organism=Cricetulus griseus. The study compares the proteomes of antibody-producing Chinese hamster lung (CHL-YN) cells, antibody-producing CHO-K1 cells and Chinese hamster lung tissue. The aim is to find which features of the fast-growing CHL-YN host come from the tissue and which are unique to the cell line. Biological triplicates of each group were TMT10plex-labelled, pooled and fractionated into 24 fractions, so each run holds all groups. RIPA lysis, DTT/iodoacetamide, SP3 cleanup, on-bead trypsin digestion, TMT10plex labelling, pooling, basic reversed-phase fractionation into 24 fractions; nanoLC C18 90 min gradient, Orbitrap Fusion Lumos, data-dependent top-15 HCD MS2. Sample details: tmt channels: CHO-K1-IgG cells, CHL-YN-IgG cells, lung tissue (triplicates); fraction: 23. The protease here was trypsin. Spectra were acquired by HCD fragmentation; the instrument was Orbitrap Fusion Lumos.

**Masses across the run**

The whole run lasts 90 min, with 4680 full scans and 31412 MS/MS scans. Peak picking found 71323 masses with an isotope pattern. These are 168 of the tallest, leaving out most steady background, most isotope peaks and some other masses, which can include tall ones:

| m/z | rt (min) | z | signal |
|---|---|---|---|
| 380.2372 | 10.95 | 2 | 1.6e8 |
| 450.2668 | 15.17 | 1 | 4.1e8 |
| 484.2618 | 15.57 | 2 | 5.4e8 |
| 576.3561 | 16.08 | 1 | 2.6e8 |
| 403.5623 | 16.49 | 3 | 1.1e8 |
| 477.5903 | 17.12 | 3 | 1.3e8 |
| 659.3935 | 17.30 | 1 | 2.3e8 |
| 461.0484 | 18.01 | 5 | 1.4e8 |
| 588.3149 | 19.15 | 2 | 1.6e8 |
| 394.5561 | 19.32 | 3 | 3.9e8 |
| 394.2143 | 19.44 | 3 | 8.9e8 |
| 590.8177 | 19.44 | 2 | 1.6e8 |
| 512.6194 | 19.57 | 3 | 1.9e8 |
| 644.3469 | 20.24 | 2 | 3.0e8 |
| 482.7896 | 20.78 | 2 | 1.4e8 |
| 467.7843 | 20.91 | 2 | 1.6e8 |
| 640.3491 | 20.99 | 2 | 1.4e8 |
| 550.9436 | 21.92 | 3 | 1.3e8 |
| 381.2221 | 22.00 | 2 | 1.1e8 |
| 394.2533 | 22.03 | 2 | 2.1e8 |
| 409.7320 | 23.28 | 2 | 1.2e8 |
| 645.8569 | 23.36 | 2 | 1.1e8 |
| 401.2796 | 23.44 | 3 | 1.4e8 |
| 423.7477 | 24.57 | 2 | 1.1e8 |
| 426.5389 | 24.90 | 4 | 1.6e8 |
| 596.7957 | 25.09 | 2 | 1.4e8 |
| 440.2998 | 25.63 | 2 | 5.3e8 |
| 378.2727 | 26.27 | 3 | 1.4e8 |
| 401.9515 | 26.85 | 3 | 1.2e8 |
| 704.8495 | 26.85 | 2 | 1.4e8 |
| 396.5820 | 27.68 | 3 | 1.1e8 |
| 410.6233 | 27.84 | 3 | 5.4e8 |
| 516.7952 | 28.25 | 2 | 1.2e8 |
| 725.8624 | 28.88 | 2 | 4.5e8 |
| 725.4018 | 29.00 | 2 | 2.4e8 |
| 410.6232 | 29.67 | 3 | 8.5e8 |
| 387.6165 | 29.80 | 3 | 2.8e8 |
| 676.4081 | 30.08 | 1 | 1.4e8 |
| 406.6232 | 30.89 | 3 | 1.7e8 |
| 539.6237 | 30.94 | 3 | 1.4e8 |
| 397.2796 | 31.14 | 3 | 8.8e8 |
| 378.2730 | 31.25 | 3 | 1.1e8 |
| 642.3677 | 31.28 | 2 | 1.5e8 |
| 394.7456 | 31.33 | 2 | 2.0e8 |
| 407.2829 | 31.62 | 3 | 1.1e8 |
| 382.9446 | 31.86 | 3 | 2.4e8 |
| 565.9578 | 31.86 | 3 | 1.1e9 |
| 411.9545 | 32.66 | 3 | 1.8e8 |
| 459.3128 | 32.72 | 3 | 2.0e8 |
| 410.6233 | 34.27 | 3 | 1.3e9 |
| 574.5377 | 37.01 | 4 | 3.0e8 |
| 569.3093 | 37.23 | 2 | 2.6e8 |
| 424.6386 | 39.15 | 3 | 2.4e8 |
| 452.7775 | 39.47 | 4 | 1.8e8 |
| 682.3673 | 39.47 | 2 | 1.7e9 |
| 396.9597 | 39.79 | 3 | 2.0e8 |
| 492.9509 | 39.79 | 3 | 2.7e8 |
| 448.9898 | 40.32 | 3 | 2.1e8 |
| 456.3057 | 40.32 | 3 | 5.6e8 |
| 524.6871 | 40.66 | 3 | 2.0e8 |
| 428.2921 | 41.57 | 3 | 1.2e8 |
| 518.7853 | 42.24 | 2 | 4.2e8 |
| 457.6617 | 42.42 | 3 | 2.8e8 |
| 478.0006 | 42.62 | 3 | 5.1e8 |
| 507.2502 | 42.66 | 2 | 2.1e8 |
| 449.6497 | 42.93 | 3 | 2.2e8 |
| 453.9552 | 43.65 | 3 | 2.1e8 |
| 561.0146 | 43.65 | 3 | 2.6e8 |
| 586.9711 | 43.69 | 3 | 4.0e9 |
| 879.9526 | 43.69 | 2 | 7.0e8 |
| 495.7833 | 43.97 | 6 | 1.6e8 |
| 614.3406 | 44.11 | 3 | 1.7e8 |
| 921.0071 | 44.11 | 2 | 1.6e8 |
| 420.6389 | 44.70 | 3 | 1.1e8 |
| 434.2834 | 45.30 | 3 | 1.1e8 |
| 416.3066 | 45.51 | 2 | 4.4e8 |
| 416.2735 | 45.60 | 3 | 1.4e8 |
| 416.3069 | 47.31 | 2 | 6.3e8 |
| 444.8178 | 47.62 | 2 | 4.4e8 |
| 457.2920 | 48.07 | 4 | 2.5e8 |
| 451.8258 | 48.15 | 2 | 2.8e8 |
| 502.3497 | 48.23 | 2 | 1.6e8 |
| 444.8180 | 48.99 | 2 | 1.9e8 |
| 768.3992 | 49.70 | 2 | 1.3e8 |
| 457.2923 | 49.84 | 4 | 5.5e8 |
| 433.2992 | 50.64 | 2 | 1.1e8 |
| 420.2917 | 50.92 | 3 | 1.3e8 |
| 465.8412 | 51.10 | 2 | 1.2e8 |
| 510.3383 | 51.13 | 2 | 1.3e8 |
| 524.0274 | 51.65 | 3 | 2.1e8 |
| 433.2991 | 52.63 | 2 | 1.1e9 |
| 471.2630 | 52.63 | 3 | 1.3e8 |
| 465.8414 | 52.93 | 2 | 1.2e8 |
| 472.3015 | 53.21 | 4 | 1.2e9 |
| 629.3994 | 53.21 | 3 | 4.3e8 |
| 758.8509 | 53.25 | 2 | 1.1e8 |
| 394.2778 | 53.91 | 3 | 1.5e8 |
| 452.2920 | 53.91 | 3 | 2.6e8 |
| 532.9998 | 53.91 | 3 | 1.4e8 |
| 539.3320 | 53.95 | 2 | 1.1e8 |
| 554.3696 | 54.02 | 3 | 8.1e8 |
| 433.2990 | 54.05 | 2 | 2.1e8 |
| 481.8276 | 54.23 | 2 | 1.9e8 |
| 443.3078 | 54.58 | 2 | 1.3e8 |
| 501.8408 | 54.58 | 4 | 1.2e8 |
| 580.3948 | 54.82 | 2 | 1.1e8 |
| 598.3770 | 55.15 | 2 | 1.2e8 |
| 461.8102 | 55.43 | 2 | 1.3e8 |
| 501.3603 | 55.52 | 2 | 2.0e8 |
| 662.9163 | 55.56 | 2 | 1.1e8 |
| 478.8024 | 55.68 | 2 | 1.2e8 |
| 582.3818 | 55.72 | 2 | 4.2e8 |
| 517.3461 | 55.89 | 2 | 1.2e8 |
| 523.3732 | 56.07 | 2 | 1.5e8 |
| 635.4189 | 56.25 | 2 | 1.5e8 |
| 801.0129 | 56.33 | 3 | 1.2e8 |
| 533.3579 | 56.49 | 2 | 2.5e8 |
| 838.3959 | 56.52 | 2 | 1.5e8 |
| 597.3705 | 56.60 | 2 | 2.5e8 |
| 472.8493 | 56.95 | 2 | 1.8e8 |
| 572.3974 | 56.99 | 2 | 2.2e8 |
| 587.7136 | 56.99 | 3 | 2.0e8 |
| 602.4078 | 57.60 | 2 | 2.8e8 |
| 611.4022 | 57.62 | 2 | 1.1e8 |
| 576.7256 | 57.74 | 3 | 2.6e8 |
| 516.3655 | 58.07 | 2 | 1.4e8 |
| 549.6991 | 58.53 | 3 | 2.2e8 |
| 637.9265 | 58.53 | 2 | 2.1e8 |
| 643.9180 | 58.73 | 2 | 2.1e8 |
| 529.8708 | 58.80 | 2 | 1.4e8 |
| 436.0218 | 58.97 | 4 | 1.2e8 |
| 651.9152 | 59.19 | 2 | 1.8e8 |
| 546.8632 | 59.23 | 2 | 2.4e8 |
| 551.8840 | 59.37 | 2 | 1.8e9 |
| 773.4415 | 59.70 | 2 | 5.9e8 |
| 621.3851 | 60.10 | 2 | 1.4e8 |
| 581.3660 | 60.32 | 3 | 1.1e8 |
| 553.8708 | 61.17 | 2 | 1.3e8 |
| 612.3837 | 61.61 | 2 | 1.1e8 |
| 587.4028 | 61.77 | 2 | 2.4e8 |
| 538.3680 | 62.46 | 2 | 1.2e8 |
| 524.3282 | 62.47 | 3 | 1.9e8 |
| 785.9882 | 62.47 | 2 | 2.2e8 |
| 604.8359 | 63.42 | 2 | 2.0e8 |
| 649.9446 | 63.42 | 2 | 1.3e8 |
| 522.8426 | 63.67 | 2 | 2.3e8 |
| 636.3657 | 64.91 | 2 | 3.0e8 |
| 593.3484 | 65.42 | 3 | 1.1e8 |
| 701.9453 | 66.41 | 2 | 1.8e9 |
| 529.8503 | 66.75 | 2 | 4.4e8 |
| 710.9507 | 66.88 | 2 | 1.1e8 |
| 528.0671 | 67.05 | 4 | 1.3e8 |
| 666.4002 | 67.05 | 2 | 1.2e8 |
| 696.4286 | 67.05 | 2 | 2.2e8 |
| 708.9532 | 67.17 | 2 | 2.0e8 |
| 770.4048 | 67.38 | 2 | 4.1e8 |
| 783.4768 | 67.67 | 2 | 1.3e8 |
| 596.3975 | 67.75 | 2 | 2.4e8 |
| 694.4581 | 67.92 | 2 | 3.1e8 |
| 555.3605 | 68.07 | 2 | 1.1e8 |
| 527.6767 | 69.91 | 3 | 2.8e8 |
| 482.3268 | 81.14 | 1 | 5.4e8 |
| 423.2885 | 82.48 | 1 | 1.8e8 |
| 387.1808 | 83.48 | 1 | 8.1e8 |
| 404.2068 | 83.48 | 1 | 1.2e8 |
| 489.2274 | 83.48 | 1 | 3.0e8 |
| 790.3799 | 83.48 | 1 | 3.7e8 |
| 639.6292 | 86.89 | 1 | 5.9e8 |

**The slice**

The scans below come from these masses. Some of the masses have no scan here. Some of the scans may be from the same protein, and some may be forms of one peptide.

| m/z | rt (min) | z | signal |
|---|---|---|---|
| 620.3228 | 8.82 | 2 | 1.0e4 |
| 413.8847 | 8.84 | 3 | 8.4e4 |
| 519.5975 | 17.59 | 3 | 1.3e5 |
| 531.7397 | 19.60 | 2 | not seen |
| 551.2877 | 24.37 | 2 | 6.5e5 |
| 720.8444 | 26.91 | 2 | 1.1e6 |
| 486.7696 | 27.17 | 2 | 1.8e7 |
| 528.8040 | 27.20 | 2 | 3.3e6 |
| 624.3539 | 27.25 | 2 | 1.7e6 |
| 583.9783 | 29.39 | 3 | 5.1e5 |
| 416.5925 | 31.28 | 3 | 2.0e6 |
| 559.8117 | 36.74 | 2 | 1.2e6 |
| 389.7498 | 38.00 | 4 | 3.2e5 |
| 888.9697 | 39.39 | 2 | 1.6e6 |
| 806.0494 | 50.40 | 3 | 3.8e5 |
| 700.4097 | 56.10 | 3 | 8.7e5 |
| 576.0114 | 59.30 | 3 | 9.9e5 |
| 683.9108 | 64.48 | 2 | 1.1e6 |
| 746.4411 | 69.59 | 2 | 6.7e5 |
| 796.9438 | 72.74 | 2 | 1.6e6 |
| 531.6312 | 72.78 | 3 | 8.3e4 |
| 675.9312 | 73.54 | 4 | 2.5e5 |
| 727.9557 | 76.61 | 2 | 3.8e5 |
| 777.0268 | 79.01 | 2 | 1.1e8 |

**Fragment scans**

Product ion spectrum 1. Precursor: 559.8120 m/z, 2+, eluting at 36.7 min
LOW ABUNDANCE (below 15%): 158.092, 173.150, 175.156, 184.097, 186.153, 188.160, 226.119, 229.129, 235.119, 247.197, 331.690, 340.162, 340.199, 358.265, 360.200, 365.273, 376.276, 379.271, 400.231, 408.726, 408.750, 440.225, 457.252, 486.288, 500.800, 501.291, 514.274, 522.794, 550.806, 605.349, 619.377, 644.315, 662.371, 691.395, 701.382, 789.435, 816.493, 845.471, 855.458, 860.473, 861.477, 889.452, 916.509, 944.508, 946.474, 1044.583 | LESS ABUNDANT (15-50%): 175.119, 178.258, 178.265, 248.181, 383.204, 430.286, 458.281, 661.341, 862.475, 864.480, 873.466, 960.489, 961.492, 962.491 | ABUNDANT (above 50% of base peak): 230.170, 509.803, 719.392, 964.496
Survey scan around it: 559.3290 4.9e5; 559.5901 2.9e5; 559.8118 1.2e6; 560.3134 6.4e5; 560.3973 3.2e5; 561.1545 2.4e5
ID: (tmt)-K(succ)FGGPGAR
ID confidence: 90%
Protein: Small ribosomal subunit protein uS9 (Rps16, A0A061HTB4)
Labelled peaks: 158.092 = y1-NH3, 175.119 = y1, 226.119 = internal PGA, 229.129 = y5++, 230.170 = cleaved tag, 360.200 = b4++, 383.204 = y4-NH3, 400.231 = y4, 408.726 = b5++, 430.286 = a1, 440.225 = y5-NH3, 457.252 = y5, 458.281 = b1, 514.274 = y6, 550.806 = precursor-H2O++, 605.349 = b2, 644.315 = y7-NH3, 661.341 = y7, 662.371 = b3, 691.395 = a4, 701.382 = b4-H2O, 719.392 = b4, 845.471 = a6, 855.458 = b6-H2O, 873.466 = b6, 916.509 = a7, 944.508 = b7

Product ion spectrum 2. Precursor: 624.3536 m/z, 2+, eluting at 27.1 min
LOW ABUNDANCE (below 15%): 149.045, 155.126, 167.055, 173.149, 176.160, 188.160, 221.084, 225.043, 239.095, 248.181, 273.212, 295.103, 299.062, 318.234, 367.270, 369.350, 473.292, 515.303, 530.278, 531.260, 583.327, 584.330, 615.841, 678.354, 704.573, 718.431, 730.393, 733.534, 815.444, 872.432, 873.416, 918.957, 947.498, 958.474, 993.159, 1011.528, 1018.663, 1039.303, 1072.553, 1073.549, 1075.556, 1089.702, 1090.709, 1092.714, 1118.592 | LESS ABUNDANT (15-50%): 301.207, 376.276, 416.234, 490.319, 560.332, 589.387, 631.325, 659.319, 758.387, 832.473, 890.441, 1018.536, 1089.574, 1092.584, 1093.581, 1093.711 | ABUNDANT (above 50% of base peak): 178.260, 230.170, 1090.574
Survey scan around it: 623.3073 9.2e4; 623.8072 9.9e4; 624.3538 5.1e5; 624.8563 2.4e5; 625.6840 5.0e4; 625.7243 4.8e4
ID: (tmt)-ADNEVNK(tmt)
ID confidence: 99%
Protein: Phospholipid-transporting ATPase (A0A8C2MNP3)
Labelled peaks: 230.170 = cleaved tag, 273.212 = a1, 301.207 = b1, 376.276 = y1, 416.234 = b2, 473.292 = y2-NH3, 490.319 = y2, 530.278 = b3, 589.387 = y3, 615.841 = precursor-NH3++, 631.325 = a4, 659.319 = b4, 718.431 = y4, 730.393 = a5, 758.387 = b5, 815.444 = y5-NH3, 832.473 = y5, 872.432 = b6, 947.498 = y6

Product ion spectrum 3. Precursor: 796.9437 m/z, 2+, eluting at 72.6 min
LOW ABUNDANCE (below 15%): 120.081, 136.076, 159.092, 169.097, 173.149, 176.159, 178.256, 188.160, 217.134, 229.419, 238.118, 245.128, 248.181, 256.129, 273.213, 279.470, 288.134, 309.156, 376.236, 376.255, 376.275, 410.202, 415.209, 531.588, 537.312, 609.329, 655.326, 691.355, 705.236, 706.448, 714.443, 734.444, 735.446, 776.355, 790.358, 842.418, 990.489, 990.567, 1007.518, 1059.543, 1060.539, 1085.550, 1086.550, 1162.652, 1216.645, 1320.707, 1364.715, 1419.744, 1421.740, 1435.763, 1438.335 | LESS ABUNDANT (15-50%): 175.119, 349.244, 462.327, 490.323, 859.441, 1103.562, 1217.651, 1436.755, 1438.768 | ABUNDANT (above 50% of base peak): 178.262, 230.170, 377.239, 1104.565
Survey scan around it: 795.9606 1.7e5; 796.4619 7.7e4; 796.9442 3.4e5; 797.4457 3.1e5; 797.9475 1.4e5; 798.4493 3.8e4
ID: (tmt)-FIPFPASATWAR
ID confidence: 90%
Protein: Tapasin (I79_019241, G3I6W3)
Labelled peaks: 120.081 = immonium F, 159.092 = immonium W, 175.119 = y1, 230.170 = cleaved tag, 238.118 = internal PAS-H2O, 256.129 = internal PAS, 349.244 = a1, 377.239 = b1, 415.209 = y3-NH3, 462.327 = a2, 490.323 = b2, 691.355 = y6, 706.448 = a4, 734.444 = b4, 842.418 = y8-NH3, 859.441 = y8, 1085.550 = y10-H2O, 1103.562 = y10, 1216.645 = y11

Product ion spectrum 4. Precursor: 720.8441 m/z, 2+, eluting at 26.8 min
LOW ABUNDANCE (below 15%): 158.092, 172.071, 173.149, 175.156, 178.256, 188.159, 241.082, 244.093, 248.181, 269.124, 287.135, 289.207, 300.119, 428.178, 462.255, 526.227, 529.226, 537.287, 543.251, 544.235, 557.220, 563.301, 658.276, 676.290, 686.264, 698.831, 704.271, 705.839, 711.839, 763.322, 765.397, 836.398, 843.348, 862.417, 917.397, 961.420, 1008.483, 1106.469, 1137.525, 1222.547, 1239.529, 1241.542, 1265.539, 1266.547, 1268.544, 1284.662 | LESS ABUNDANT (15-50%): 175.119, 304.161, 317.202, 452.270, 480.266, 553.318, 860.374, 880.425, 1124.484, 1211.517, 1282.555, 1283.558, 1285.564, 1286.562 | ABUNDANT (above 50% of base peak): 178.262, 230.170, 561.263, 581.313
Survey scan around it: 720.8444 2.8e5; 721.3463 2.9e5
ID: (tmt)-SYTPSDQEER
ID confidence: 99%
Protein: A-kinase anchor protein 9 isoform X13 (Akap9, A0A9J7F564)
Labelled peaks: 158.092 = y1-NH3, 175.119 = y1, 230.170 = cleaved tag, 244.093 = internal DQ, 287.135 = y2-NH3, 289.207 = a1, 300.119 = internal PSD, 304.161 = y2, 317.202 = b1, 428.178 = internal PSDQ, 452.270 = a2, 462.255 = b2-H2O, 480.266 = b2, 543.251 = y4-H2O, 544.235 = y4-NH3, 553.318 = a3, 557.220 = internal PSDQE, 561.263 = y4, 563.301 = b3-H2O, 581.313 = b3, 658.276 = y5-H2O, 676.290 = y5, 686.264 = internal PSDQEE, 711.839 = precursor-H2O++, 763.322 = y6, 765.397 = b5, 843.348 = y7-NH3, 860.374 = y7, 862.417 = b6-H2O, 880.425 = b6, 961.420 = y8, 1008.483 = b7, 1106.469 = y9-H2O, 1124.484 = y9, 1137.525 = b8

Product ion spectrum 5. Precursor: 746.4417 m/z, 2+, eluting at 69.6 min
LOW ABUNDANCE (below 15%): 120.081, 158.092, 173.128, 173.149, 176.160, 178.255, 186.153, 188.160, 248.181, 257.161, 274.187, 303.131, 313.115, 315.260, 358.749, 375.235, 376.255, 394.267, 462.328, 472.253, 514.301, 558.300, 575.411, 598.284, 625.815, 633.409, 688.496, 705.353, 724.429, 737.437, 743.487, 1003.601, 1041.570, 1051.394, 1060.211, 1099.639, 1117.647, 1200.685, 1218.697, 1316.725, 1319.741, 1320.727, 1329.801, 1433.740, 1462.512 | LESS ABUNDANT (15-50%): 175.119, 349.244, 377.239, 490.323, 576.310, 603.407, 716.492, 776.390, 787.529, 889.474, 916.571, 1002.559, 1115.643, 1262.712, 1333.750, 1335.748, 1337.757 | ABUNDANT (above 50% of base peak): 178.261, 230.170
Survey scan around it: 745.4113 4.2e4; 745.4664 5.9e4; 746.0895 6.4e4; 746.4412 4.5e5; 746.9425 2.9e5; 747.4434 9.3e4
ID: (tmt)-FLLLAESNTVR
ID confidence: 99%
Protein: AMSH-like protease (H671_3g9855, A0A061ICK9)
Labelled peaks: 120.081 = immonium F, 158.092 = y1-NH3, 175.119 = y1, 230.170 = cleaved tag, 257.161 = y2-NH3, 274.187 = y2, 303.131 = internal SNT, 349.244 = a1, 375.235 = y3, 377.239 = b1, 462.328 = a2, 472.253 = y4-NH3, 490.323 = b2, 558.300 = y5-H2O, 575.411 = a3, 576.310 = y5, 603.407 = b3, 688.496 = a4, 705.353 = y6, 716.492 = b4, 737.437 = precursor-H2O++, 776.390 = y7, 787.529 = b5, 889.474 = y8, 916.571 = b6, 1002.559 = y9, 1003.601 = b7, 1099.639 = b8-H2O, 1115.643 = y10, 1117.647 = b8, 1200.685 = b9-H2O, 1218.697 = b9

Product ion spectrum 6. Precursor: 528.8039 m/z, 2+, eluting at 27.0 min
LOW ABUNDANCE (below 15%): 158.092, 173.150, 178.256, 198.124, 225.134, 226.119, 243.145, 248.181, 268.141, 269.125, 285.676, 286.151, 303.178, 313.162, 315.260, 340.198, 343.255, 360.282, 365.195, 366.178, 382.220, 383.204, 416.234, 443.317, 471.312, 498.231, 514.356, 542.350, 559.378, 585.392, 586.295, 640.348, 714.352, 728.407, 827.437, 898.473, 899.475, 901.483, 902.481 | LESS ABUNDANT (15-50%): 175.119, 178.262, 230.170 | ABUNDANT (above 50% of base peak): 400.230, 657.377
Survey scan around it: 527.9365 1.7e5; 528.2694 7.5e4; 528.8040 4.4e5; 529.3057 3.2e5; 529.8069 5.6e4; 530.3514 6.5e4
ID: (tmt)-LQADPQR
ID confidence: 99%
Protein: Alpha-galactosidase (Gla, A0A8C2QMJ7)
Labelled peaks: 158.092 = y1-NH3, 175.119 = y1, 198.124 = internal PQ-CO, 226.119 = internal PQ, 230.170 = cleaved tag, 286.151 = y2-NH3, 303.178 = y2, 315.260 = a1, 343.255 = b1, 382.220 = y3-H2O, 383.204 = y3-NH3, 400.230 = y3, 443.317 = a2, 471.312 = b2, 498.231 = y4-NH3, 514.356 = a3, 542.350 = b3, 586.295 = y5, 640.348 = b4-NH3, 657.377 = b4, 714.352 = y6

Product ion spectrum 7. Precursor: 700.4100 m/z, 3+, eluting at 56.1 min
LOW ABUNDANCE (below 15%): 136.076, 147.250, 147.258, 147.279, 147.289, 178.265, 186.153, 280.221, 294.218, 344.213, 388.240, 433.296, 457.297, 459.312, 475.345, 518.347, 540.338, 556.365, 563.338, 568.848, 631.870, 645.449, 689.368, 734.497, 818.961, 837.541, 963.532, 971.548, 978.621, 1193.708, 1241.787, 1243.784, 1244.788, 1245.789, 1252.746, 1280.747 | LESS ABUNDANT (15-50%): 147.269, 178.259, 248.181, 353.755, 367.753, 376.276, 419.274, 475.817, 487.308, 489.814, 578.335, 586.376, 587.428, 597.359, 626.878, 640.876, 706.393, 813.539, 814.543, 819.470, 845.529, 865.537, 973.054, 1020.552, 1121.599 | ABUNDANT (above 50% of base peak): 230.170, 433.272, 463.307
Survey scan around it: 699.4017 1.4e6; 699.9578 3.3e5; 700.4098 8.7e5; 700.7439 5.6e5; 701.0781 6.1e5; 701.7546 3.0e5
ID: (tmt)-K(tmt)FMITGGSLQDSK(tmt)
ID confidence: 99%
Protein: Deoxyribonuclease TATDN1 (A0A8C2LS11)
Labelled peaks: 230.170 = cleaved tag, 294.218 = b1++, 367.753 = b2++, 376.276 = y1, 433.272 = b3++, 463.307 = y2, 489.814 = b4++, 540.338 = b5++, 568.848 = b6++, 578.335 = y3, 587.428 = b1, 597.359 = b7++, 631.870 = b8-H2O++, 640.876 = b8++, 689.368 = y4-NH3, 706.393 = y4, 734.497 = b2, 818.961 = b11++, 819.470 = y5, 837.541 = a3, 865.537 = b3, 963.532 = y7, 978.621 = b4, 1020.552 = y8, 1121.599 = y9, 1193.708 = b7, 1252.746 = a8, 1280.747 = b8

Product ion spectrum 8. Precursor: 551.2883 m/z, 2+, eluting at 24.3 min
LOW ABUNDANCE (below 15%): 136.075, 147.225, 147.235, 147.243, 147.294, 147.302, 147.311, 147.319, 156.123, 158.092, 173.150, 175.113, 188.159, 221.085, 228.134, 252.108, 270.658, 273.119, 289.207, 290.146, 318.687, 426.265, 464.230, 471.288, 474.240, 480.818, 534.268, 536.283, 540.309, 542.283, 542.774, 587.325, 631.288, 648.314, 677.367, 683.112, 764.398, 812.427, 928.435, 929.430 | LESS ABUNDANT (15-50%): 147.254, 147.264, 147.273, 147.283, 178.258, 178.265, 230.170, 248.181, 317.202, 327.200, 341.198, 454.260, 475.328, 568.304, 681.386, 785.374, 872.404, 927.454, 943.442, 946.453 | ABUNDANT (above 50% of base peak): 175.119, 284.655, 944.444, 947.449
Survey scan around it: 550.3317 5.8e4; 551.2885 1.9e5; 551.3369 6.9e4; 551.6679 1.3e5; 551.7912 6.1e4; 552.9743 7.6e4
ID: (tmt)-SHNLMDR
ID confidence: 99%
Protein: Zinc finger CCCH type, antiviral 1 (Zc3hav1, G3HH79)
Labelled peaks: 158.092 = y1-NH3, 175.119 = y1, 230.170 = cleaved tag, 273.119 = y2-NH3, 289.207 = a1, 290.146 = y2, 317.202 = b1, 341.198 = b4++, 426.265 = a2, 454.260 = b2, 464.230 = b6++, 534.268 = y4, 540.309 = a3, 542.283 = precursor-H2O++, 542.774 = precursor-NH3++, 568.304 = b3, 631.288 = y5-NH3, 648.314 = y5, 681.386 = b4, 785.374 = y6, 812.427 = b5, 927.454 = b6

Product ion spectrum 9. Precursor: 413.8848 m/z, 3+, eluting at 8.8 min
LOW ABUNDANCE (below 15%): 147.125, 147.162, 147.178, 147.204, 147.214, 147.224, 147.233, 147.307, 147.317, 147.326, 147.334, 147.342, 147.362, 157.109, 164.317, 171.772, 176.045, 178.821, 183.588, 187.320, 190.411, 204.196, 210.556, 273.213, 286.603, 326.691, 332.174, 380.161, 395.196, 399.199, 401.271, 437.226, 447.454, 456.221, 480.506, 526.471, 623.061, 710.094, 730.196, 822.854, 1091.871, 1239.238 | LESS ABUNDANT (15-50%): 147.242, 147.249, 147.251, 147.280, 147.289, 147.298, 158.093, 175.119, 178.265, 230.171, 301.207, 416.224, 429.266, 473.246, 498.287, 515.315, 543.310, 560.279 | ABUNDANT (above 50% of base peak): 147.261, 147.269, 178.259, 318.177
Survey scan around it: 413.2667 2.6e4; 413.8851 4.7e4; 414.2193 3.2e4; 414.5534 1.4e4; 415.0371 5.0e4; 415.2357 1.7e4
ID: (tmt)-AQNHSGPSGR
ID confidence: 99%
Protein: Leukocyte receptor cluster member 8-like (I79_019720, G3I858)
Labelled peaks: 157.109 = y1-H2O, 158.093 = y1-NH3, 175.119 = y1, 230.171 = cleaved tag, 273.213 = a1, 301.207 = b1, 332.174 = b4-NH3++, 399.199 = y4-NH3, 401.271 = a2, 416.224 = y4, 429.266 = b2, 456.221 = y5-NH3, 473.246 = y5, 515.315 = a3, 543.310 = b3, 560.279 = y6

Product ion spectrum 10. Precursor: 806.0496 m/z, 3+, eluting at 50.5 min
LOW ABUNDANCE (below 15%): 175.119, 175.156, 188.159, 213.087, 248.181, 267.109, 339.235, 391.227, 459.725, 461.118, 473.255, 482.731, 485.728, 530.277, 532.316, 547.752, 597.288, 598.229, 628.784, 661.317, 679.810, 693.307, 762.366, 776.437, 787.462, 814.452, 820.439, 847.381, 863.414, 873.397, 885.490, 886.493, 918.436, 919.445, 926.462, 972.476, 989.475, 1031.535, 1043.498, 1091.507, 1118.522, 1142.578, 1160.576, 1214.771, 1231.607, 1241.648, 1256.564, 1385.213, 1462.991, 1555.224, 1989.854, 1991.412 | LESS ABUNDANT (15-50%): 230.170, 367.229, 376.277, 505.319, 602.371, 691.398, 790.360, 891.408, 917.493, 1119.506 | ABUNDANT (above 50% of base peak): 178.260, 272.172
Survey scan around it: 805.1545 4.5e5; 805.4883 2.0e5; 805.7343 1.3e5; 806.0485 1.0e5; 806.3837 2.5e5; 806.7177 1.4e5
ID: (tmt)-ENGMETPMHENPEWEK(tmt)
ID confidence: 99%
Protein: Leukocyte receptor cluster member 8-like (I79_019720, G3I858)
Labelled peaks: 230.170 = cleaved tag, 376.277 = y1, 473.255 = b2, 505.319 = y2, 530.277 = b3, 628.784 = b9++, 661.317 = b4, 691.398 = y3, 693.307 = b10++, 762.366 = a5, 790.360 = b5, 820.439 = y4, 863.414 = a6, 873.397 = b6-H2O, 891.408 = b6, 917.493 = y5, 1031.535 = y6, 1091.507 = a8, 1119.506 = b8, 1142.578 = y7-H2O, 1160.576 = y7, 1256.564 = b9

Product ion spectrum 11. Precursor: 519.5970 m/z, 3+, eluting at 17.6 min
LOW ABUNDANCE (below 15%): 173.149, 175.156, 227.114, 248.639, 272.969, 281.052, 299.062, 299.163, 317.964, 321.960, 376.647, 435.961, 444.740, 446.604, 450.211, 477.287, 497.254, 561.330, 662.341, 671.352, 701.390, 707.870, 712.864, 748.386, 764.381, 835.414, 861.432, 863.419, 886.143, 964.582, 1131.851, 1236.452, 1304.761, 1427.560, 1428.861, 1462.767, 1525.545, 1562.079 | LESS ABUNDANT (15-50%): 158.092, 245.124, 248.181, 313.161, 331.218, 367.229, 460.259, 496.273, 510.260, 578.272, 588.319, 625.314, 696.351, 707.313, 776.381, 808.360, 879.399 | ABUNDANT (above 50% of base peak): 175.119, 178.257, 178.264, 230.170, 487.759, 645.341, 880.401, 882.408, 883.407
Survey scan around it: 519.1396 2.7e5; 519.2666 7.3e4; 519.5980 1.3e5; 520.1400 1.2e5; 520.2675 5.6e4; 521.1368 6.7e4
ID: (tmt)-HEEAESGEGARR
ID confidence: 90%
Protein: Solute carrier family 12 member 4 isoform X2 (Slc12a4, A0A8C2M5L5)
Labelled peaks: 158.092 = y1-NH3, 175.119 = y1, 230.170 = cleaved tag, 248.639 = b2++, 313.161 = b3++, 331.218 = y2, 367.229 = b1, 496.273 = b2, 588.319 = y5, 625.314 = b3, 645.341 = y6, 696.351 = b4

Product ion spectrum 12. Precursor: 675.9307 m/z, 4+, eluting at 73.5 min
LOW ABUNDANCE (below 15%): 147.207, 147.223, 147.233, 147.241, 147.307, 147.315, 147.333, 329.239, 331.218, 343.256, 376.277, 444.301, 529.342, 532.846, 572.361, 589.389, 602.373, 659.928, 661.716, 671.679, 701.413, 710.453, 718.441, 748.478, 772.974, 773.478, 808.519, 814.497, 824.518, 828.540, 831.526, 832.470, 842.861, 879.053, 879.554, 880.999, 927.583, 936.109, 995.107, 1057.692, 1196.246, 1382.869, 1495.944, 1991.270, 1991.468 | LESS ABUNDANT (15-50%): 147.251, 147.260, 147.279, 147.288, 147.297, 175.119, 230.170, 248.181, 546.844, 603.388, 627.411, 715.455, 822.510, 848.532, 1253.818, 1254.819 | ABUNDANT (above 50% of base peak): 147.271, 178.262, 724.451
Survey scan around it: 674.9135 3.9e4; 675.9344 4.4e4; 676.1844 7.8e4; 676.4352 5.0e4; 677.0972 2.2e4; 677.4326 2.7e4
ID: (tmt)-TLQYK(tmt)LLEPVLLLGK(tmt)ER
ID confidence: 99%
Protein: Small ribosomal subunit protein uS9 (Rps16, A0A061HTB4)
Labelled peaks: 175.119 = y1, 230.170 = cleaved tag, 331.218 = b1, 444.301 = b2, 546.844 = b5++, 572.361 = b3, 603.388 = b6++, 627.411 = y9++, 659.928 = b7++, 671.679 = precursor-NH3++++, 701.413 = y4-NH3, 710.453 = y14+++, 718.441 = y4, 724.451 = b8++, 748.478 = y11++, 772.974 = b9++, 773.478 = b9++ isotope, 814.497 = y5-NH3, 822.510 = b10++, 831.526 = y5, 842.861 = b16+++, 879.053 = b11++, 879.554 = b11++ isotope, 927.583 = y6-NH3, 1057.692 = y7, 1253.818 = y9, 1254.819 = y9 isotope, 1382.869 = y10, 1495.944 = y11

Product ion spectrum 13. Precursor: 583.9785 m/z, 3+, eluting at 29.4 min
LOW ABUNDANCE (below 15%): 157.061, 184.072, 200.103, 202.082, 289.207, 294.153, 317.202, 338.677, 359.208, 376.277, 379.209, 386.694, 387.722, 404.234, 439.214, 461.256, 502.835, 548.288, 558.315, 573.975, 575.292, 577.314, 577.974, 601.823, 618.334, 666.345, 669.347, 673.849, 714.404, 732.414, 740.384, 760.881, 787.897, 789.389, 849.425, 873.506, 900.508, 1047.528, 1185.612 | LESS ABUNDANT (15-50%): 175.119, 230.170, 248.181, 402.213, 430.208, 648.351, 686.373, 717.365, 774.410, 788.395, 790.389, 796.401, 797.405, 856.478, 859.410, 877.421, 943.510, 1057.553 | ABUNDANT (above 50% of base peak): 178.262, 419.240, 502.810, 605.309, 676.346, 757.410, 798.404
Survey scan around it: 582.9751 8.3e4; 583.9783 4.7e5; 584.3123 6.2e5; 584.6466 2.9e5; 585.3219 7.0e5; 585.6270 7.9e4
ID: (tmt)-SSGSGANSVAQRPFR
ID confidence: 99%
Protein: RNA polymerase II elongation factor ELL isoform X2 (Ell, A0A061IQB6)
Labelled peaks: 175.119 = y1, 184.072 = internal NS-H2O, 200.103 = internal AQ, 202.082 = internal NS, 230.170 = cleaved tag, 289.207 = a1, 317.202 = b1, 379.209 = y6-NH3++, 387.722 = y6++, 402.213 = y3-NH3, 404.234 = b2, 419.240 = y3, 461.256 = b3, 548.288 = b4, 558.315 = y4-NH3, 577.314 = a5, 577.974 = precursor-H2O+++, 601.823 = y11++, 605.309 = b5, 648.351 = a6, 666.345 = b12++, 673.849 = y13++, 676.346 = b6, 686.373 = y5-NH3, 717.365 = y14++, 757.410 = y6-NH3, 790.389 = b7, 849.425 = a8, 856.478 = y7-NH3, 859.410 = b8-H2O, 873.506 = y7, 877.421 = b8, 943.510 = y8-NH3, 1047.528 = b10, 1057.553 = y9-NH3, 1185.612 = y11-NH3

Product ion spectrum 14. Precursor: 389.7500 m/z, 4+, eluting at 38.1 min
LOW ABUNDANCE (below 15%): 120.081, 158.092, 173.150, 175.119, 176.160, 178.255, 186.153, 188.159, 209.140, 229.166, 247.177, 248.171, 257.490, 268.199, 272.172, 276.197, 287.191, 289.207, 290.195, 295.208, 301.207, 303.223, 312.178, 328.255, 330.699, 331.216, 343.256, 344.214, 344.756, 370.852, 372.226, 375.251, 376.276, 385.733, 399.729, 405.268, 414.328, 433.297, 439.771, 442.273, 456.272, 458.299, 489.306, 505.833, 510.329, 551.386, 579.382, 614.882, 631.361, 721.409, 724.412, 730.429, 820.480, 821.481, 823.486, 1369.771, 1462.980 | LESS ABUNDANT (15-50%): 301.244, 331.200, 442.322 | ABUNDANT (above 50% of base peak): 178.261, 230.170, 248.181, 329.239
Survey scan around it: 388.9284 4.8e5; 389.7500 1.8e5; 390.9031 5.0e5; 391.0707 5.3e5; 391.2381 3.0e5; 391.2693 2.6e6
ID: not identified

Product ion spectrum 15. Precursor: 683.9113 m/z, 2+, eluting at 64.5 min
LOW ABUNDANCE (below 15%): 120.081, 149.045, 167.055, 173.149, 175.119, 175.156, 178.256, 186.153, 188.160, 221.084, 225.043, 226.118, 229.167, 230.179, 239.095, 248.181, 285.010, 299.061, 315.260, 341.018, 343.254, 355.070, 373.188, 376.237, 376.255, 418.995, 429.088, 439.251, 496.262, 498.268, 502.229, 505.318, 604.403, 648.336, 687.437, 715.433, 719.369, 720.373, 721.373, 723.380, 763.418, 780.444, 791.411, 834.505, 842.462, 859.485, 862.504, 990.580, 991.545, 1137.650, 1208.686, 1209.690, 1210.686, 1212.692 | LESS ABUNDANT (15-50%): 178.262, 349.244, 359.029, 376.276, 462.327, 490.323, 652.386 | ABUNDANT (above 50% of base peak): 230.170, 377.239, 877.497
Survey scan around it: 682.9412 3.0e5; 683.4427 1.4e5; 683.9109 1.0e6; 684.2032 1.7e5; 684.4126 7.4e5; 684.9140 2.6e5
ID: (tmt)-FIPQFEK(tmt)
ID confidence: 99%
Protein: Tubulin tyrosine ligase-like family, member 12 (Ttll12, G3HXU0)
Labelled peaks: 120.081 = immonium F, 226.118 = internal PQ, 230.170 = cleaved tag, 349.244 = a1, 373.188 = internal PQF, 376.276 = y1, 377.239 = b1, 439.251 = y5++, 462.327 = a2, 490.323 = b2, 502.229 = internal PQFE, 505.318 = y2, 652.386 = y3, 687.437 = a4, 715.433 = b4, 763.418 = y4-NH3, 780.444 = y4, 834.505 = a5, 859.485 = y5-H2O, 862.504 = b5, 877.497 = y5, 990.580 = y6, 991.545 = b6

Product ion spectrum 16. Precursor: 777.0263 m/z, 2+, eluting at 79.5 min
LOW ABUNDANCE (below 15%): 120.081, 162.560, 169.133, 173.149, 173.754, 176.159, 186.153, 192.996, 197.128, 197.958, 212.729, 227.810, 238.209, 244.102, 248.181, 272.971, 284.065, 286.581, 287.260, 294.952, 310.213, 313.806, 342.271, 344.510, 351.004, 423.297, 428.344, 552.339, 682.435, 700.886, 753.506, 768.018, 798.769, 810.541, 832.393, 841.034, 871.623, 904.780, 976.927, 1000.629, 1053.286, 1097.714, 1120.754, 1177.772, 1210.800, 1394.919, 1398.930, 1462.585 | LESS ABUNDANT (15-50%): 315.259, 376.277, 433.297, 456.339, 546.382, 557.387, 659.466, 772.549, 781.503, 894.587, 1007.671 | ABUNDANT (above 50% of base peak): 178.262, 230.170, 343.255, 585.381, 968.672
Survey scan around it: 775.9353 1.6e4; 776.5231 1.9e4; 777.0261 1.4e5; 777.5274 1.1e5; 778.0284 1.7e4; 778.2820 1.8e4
ID: (tmt)-LLEPVLLLGK(tmt)
ID confidence: 99%
Protein: Small ribosomal subunit protein uS9 (Rps16, A0A061HTB4)
Labelled peaks: 169.133 = internal PV-CO, 197.128 = internal PV, 230.170 = cleaved tag, 310.213 = internal PVL, 315.259 = a1, 343.255 = b1, 376.277 = y1, 423.297 = internal PVLL, 428.344 = a2, 433.297 = y2, 456.339 = b2, 546.382 = y3, 557.387 = a3, 585.381 = b3, 659.466 = y4, 682.435 = b4, 753.506 = a5, 768.018 = precursor-H2O++, 772.549 = y5, 781.503 = b5, 871.623 = y6, 894.587 = b6, 968.672 = y7, 1007.671 = b7, 1097.714 = y8, 1120.754 = b8, 1177.772 = b9, 1210.800 = y9

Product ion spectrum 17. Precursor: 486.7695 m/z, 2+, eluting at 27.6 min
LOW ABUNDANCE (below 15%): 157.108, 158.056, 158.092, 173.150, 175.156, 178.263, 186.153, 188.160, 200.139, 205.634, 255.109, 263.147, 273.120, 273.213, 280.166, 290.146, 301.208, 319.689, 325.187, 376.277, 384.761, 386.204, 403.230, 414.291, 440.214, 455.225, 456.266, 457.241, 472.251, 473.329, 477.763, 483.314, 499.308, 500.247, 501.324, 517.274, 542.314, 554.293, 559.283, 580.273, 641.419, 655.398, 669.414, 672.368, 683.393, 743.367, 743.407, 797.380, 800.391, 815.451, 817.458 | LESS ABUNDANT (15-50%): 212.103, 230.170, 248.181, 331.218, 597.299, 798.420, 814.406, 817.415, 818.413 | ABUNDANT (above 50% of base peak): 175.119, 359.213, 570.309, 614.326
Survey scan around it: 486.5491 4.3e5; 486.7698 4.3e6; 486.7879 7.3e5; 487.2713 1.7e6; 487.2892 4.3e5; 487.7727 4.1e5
ID: none found

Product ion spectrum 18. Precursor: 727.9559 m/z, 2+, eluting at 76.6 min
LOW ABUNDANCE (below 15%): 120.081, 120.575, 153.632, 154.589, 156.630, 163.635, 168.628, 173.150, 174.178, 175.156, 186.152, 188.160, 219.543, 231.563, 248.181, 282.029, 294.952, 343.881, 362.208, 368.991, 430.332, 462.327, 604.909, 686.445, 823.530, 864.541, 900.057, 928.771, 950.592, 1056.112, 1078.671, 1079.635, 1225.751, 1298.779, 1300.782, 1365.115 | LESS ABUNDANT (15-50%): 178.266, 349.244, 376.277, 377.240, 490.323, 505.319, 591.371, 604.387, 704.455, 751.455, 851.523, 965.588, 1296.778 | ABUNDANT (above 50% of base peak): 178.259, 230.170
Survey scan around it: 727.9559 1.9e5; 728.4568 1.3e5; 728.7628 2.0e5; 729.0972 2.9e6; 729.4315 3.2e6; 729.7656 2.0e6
ID: (tmt)-FITLFVEK(tmt)
ID confidence: 80%
Next best: (tmt)-FLTLFVEK(tmt) (prob. 15%)
Protein: AMSH-like protease (H671_3g9855, A0A061ICK9)
Labelled peaks for the leading candidate: 120.081 = immonium F, 230.170 = cleaved tag, 349.244 = a1, 362.208 = internal TLF, 376.277 = y1, 377.240 = b1, 462.327 = a2, 490.323 = b2, 505.319 = y2, 591.371 = b3, 604.387 = y3, 686.445 = b4-H2O, 704.455 = b4, 751.455 = y4, 823.530 = a5, 851.523 = b5, 864.541 = y5, 950.592 = b6, 965.588 = y6, 1078.671 = y7, 1079.635 = b7

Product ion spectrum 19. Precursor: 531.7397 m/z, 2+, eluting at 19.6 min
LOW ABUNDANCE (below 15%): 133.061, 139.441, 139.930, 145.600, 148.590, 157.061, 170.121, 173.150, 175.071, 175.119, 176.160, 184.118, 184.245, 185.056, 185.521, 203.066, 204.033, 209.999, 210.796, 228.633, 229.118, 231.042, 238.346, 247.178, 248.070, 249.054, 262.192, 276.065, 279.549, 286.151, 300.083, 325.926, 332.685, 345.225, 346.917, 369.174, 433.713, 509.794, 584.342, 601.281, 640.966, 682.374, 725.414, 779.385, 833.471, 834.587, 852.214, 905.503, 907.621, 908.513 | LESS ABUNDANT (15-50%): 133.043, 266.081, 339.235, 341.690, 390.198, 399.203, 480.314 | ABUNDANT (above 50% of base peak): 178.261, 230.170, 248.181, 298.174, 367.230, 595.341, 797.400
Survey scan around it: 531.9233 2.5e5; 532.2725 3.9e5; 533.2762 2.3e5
ID: (tmt)-HIDSDC(cam)S
ID confidence: 90%
Protein: Phospholipid-transporting ATPase (A0A8C2MNP3)
Labelled peaks: 133.043 = immonium C(cam), 175.071 = internal DS-CO, 185.056 = internal DS-H2O, 203.066 = internal DS, 229.118 = internal ID, 230.170 = cleaved tag, 248.070 = y2-H2O, 266.081 = y2, 276.065 = internal DC(cam), 332.685 = b4-H2O++, 339.235 = a1, 341.690 = b4++, 367.230 = b1, 390.198 = b5-H2O++, 399.203 = b5++, 480.314 = b2, 595.341 = b3, 682.374 = b4, 779.385 = b5-H2O, 797.400 = b5

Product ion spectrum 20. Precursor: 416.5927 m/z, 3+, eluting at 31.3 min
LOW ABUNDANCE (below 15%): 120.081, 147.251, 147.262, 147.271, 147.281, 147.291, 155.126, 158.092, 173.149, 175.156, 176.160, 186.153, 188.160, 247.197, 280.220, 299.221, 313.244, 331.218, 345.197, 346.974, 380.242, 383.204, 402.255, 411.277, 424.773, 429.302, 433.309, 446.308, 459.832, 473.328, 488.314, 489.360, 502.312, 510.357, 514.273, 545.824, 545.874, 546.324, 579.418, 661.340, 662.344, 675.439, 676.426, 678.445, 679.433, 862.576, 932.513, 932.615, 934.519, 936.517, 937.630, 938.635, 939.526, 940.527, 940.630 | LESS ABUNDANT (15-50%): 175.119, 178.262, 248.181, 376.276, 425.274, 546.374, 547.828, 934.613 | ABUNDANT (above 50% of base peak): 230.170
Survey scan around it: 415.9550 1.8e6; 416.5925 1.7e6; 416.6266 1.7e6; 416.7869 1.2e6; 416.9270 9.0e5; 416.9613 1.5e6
Against scan 1, this peptide measures about 129.15 Da heavier. The peaks in common include scan 1's y1, y6 and y7. Shifted by that mass, divided by the ion's charge: that scan's b4++ to 424.773.
ID: (tmt)-K(tmt)FGGPGAR
ID confidence: 90%
Protein: Small ribosomal subunit protein uS9 (Rps16, A0A061HTB4)
Labelled peaks: 120.081 = immonium F, 158.092 = y1-NH3, 175.119 = y1, 230.170 = cleaved tag, 383.204 = y4-NH3, 424.773 = b4++, 514.273 = y6, 661.340 = y7

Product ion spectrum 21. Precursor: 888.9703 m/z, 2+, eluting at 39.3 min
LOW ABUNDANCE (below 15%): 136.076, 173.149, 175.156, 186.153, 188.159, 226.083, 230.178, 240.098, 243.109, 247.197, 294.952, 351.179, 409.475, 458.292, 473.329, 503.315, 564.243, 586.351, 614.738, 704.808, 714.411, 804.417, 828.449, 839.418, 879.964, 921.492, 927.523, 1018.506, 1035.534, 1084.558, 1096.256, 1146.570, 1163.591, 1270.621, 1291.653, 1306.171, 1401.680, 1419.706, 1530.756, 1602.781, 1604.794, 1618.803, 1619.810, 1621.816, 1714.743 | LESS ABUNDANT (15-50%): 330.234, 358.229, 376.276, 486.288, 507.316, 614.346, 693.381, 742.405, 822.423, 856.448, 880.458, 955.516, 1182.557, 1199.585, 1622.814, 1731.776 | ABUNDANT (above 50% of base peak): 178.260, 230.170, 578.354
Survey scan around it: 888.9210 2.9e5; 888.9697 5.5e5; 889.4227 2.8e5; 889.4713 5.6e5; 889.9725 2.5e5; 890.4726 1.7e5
ID: (tmt)-QQQQNVEDAMK(tmt)
ID confidence: 99%
Protein: BUD13 homolog (I79_019553, G3I7Q6)
Labelled peaks: 230.170 = cleaved tag, 243.109 = internal QN, 330.234 = a1, 358.229 = b1, 376.276 = y1, 458.292 = a2, 486.288 = b2, 507.316 = y2, 578.354 = y3, 586.351 = a3, 614.346 = b3, 693.381 = y4, 714.411 = a4, 742.405 = b4, 804.417 = y5-H2O, 822.423 = y5, 828.449 = a5, 839.418 = b5-NH3, 856.448 = b5, 879.964 = precursor-H2O++, 880.458 = precursor-NH3++, 921.492 = y6, 927.523 = a6, 955.516 = b6, 1018.506 = y7-NH3, 1035.534 = y7, 1084.558 = b7, 1146.570 = y8-NH3, 1163.591 = y8, 1182.557 = b8-NH3, 1199.585 = b8, 1270.621 = b9, 1291.653 = y9, 1419.706 = y10

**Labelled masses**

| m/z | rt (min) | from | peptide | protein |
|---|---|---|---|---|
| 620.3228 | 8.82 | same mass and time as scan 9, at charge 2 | (tmt)-AQNHSGPSGR | Leukocyte receptor cluster member 8-like (G3I858) |
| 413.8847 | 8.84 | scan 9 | (tmt)-AQNHSGPSGR | Leukocyte receptor cluster member 8-like (G3I858) |
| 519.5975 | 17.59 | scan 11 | (tmt)-HEEAESGEGARR | Slc12a4 |
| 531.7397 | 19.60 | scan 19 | (tmt)-HIDSDC(cam)S | Phospholipid-transporting ATPase (A0A8C2MNP3) |
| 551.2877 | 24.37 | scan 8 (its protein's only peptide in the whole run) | (tmt)-SHNLMDR | Zc3hav1 (rests on one peptide) |
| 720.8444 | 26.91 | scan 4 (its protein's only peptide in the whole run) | (tmt)-SYTPSDQEER | Akap9 (rests on one peptide) |
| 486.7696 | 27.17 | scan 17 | unassigned | - |
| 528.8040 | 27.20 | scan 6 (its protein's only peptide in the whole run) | (tmt)-LQADPQR | Gla (rests on one peptide) |
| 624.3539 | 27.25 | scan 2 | (tmt)-ADNEVNK(tmt) | Phospholipid-transporting ATPase (A0A8C2MNP3) |
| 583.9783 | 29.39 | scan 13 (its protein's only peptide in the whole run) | (tmt)-SSGSGANSVAQRPFR | Ell (rests on one peptide) |
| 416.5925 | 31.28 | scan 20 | (tmt)-K(tmt)FGGPGAR | Rps16 |
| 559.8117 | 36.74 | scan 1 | (tmt)-K(succ)FGGPGAR | Rps16 |
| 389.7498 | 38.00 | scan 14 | unassigned | - |
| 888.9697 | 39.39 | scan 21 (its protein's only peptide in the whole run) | (tmt)-QQQQNVEDAMK(tmt) | BUD13 homolog (G3I7Q6) (rests on one peptide) |
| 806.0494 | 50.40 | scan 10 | (tmt)-ENGMETPMHENPEWEK(tmt) | Leukocyte receptor cluster member 8-like (G3I858) |
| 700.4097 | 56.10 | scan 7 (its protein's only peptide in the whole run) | (tmt)-K(tmt)FMITGGSLQDSK(tmt) | Deoxyribonuclease TATDN1 (A0A8C2LS11) (rests on one peptide) |
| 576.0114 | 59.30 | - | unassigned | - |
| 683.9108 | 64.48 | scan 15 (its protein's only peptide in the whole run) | (tmt)-FIPQFEK(tmt) | Ttll12 (rests on one peptide) |
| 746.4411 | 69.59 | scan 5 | (tmt)-FLLLAESNTVR | AMSH-like protease (A0A061ICK9) |
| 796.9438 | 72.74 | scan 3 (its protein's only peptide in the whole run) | (tmt)-FIPFPASATWAR | Tapasin (G3I6W3) (rests on one peptide) |
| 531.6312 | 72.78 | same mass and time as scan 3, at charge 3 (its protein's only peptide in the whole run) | (tmt)-FIPFPASATWAR | Tapasin (G3I6W3) (rests on one peptide) |
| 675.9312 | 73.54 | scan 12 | (tmt)-TLQYK(tmt)LLEPVLLLGK(tmt)ER | Rps16 |
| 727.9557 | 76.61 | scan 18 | (tmt)-FITLFVEK(tmt) (I or L uncertain) | AMSH-like protease (A0A061ICK9) |
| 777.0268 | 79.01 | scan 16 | (tmt)-LLEPVLLLGK(tmt) | Rps16 |

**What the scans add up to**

- Scans 1, 12, 16 and 20: 3 peptides of Small ribosomal subunit protein uS9 (Rps16, A0A061HTB4). These scans cover residues 46-62 and 131-138 of its 146 residues.
- Scans 2 and 19: 2 peptides of Phospholipid-transporting ATPase (A0A8C2MNP3). These scans cover residues 116-122 and 1024-1030 of its 1030 residues.
- Scans 5 and 18: 2 peptides of AMSH-like protease (H671_3g9855, A0A061ICK9). These scans cover residues 129-136 and 327-337 of its 484 residues.
- Scans 9 and 10: 2 peptides of Leukocyte receptor cluster member 8-like (I79_019720, G3I858). These scans cover residues 118-133 and 303-312 of its 1652 residues.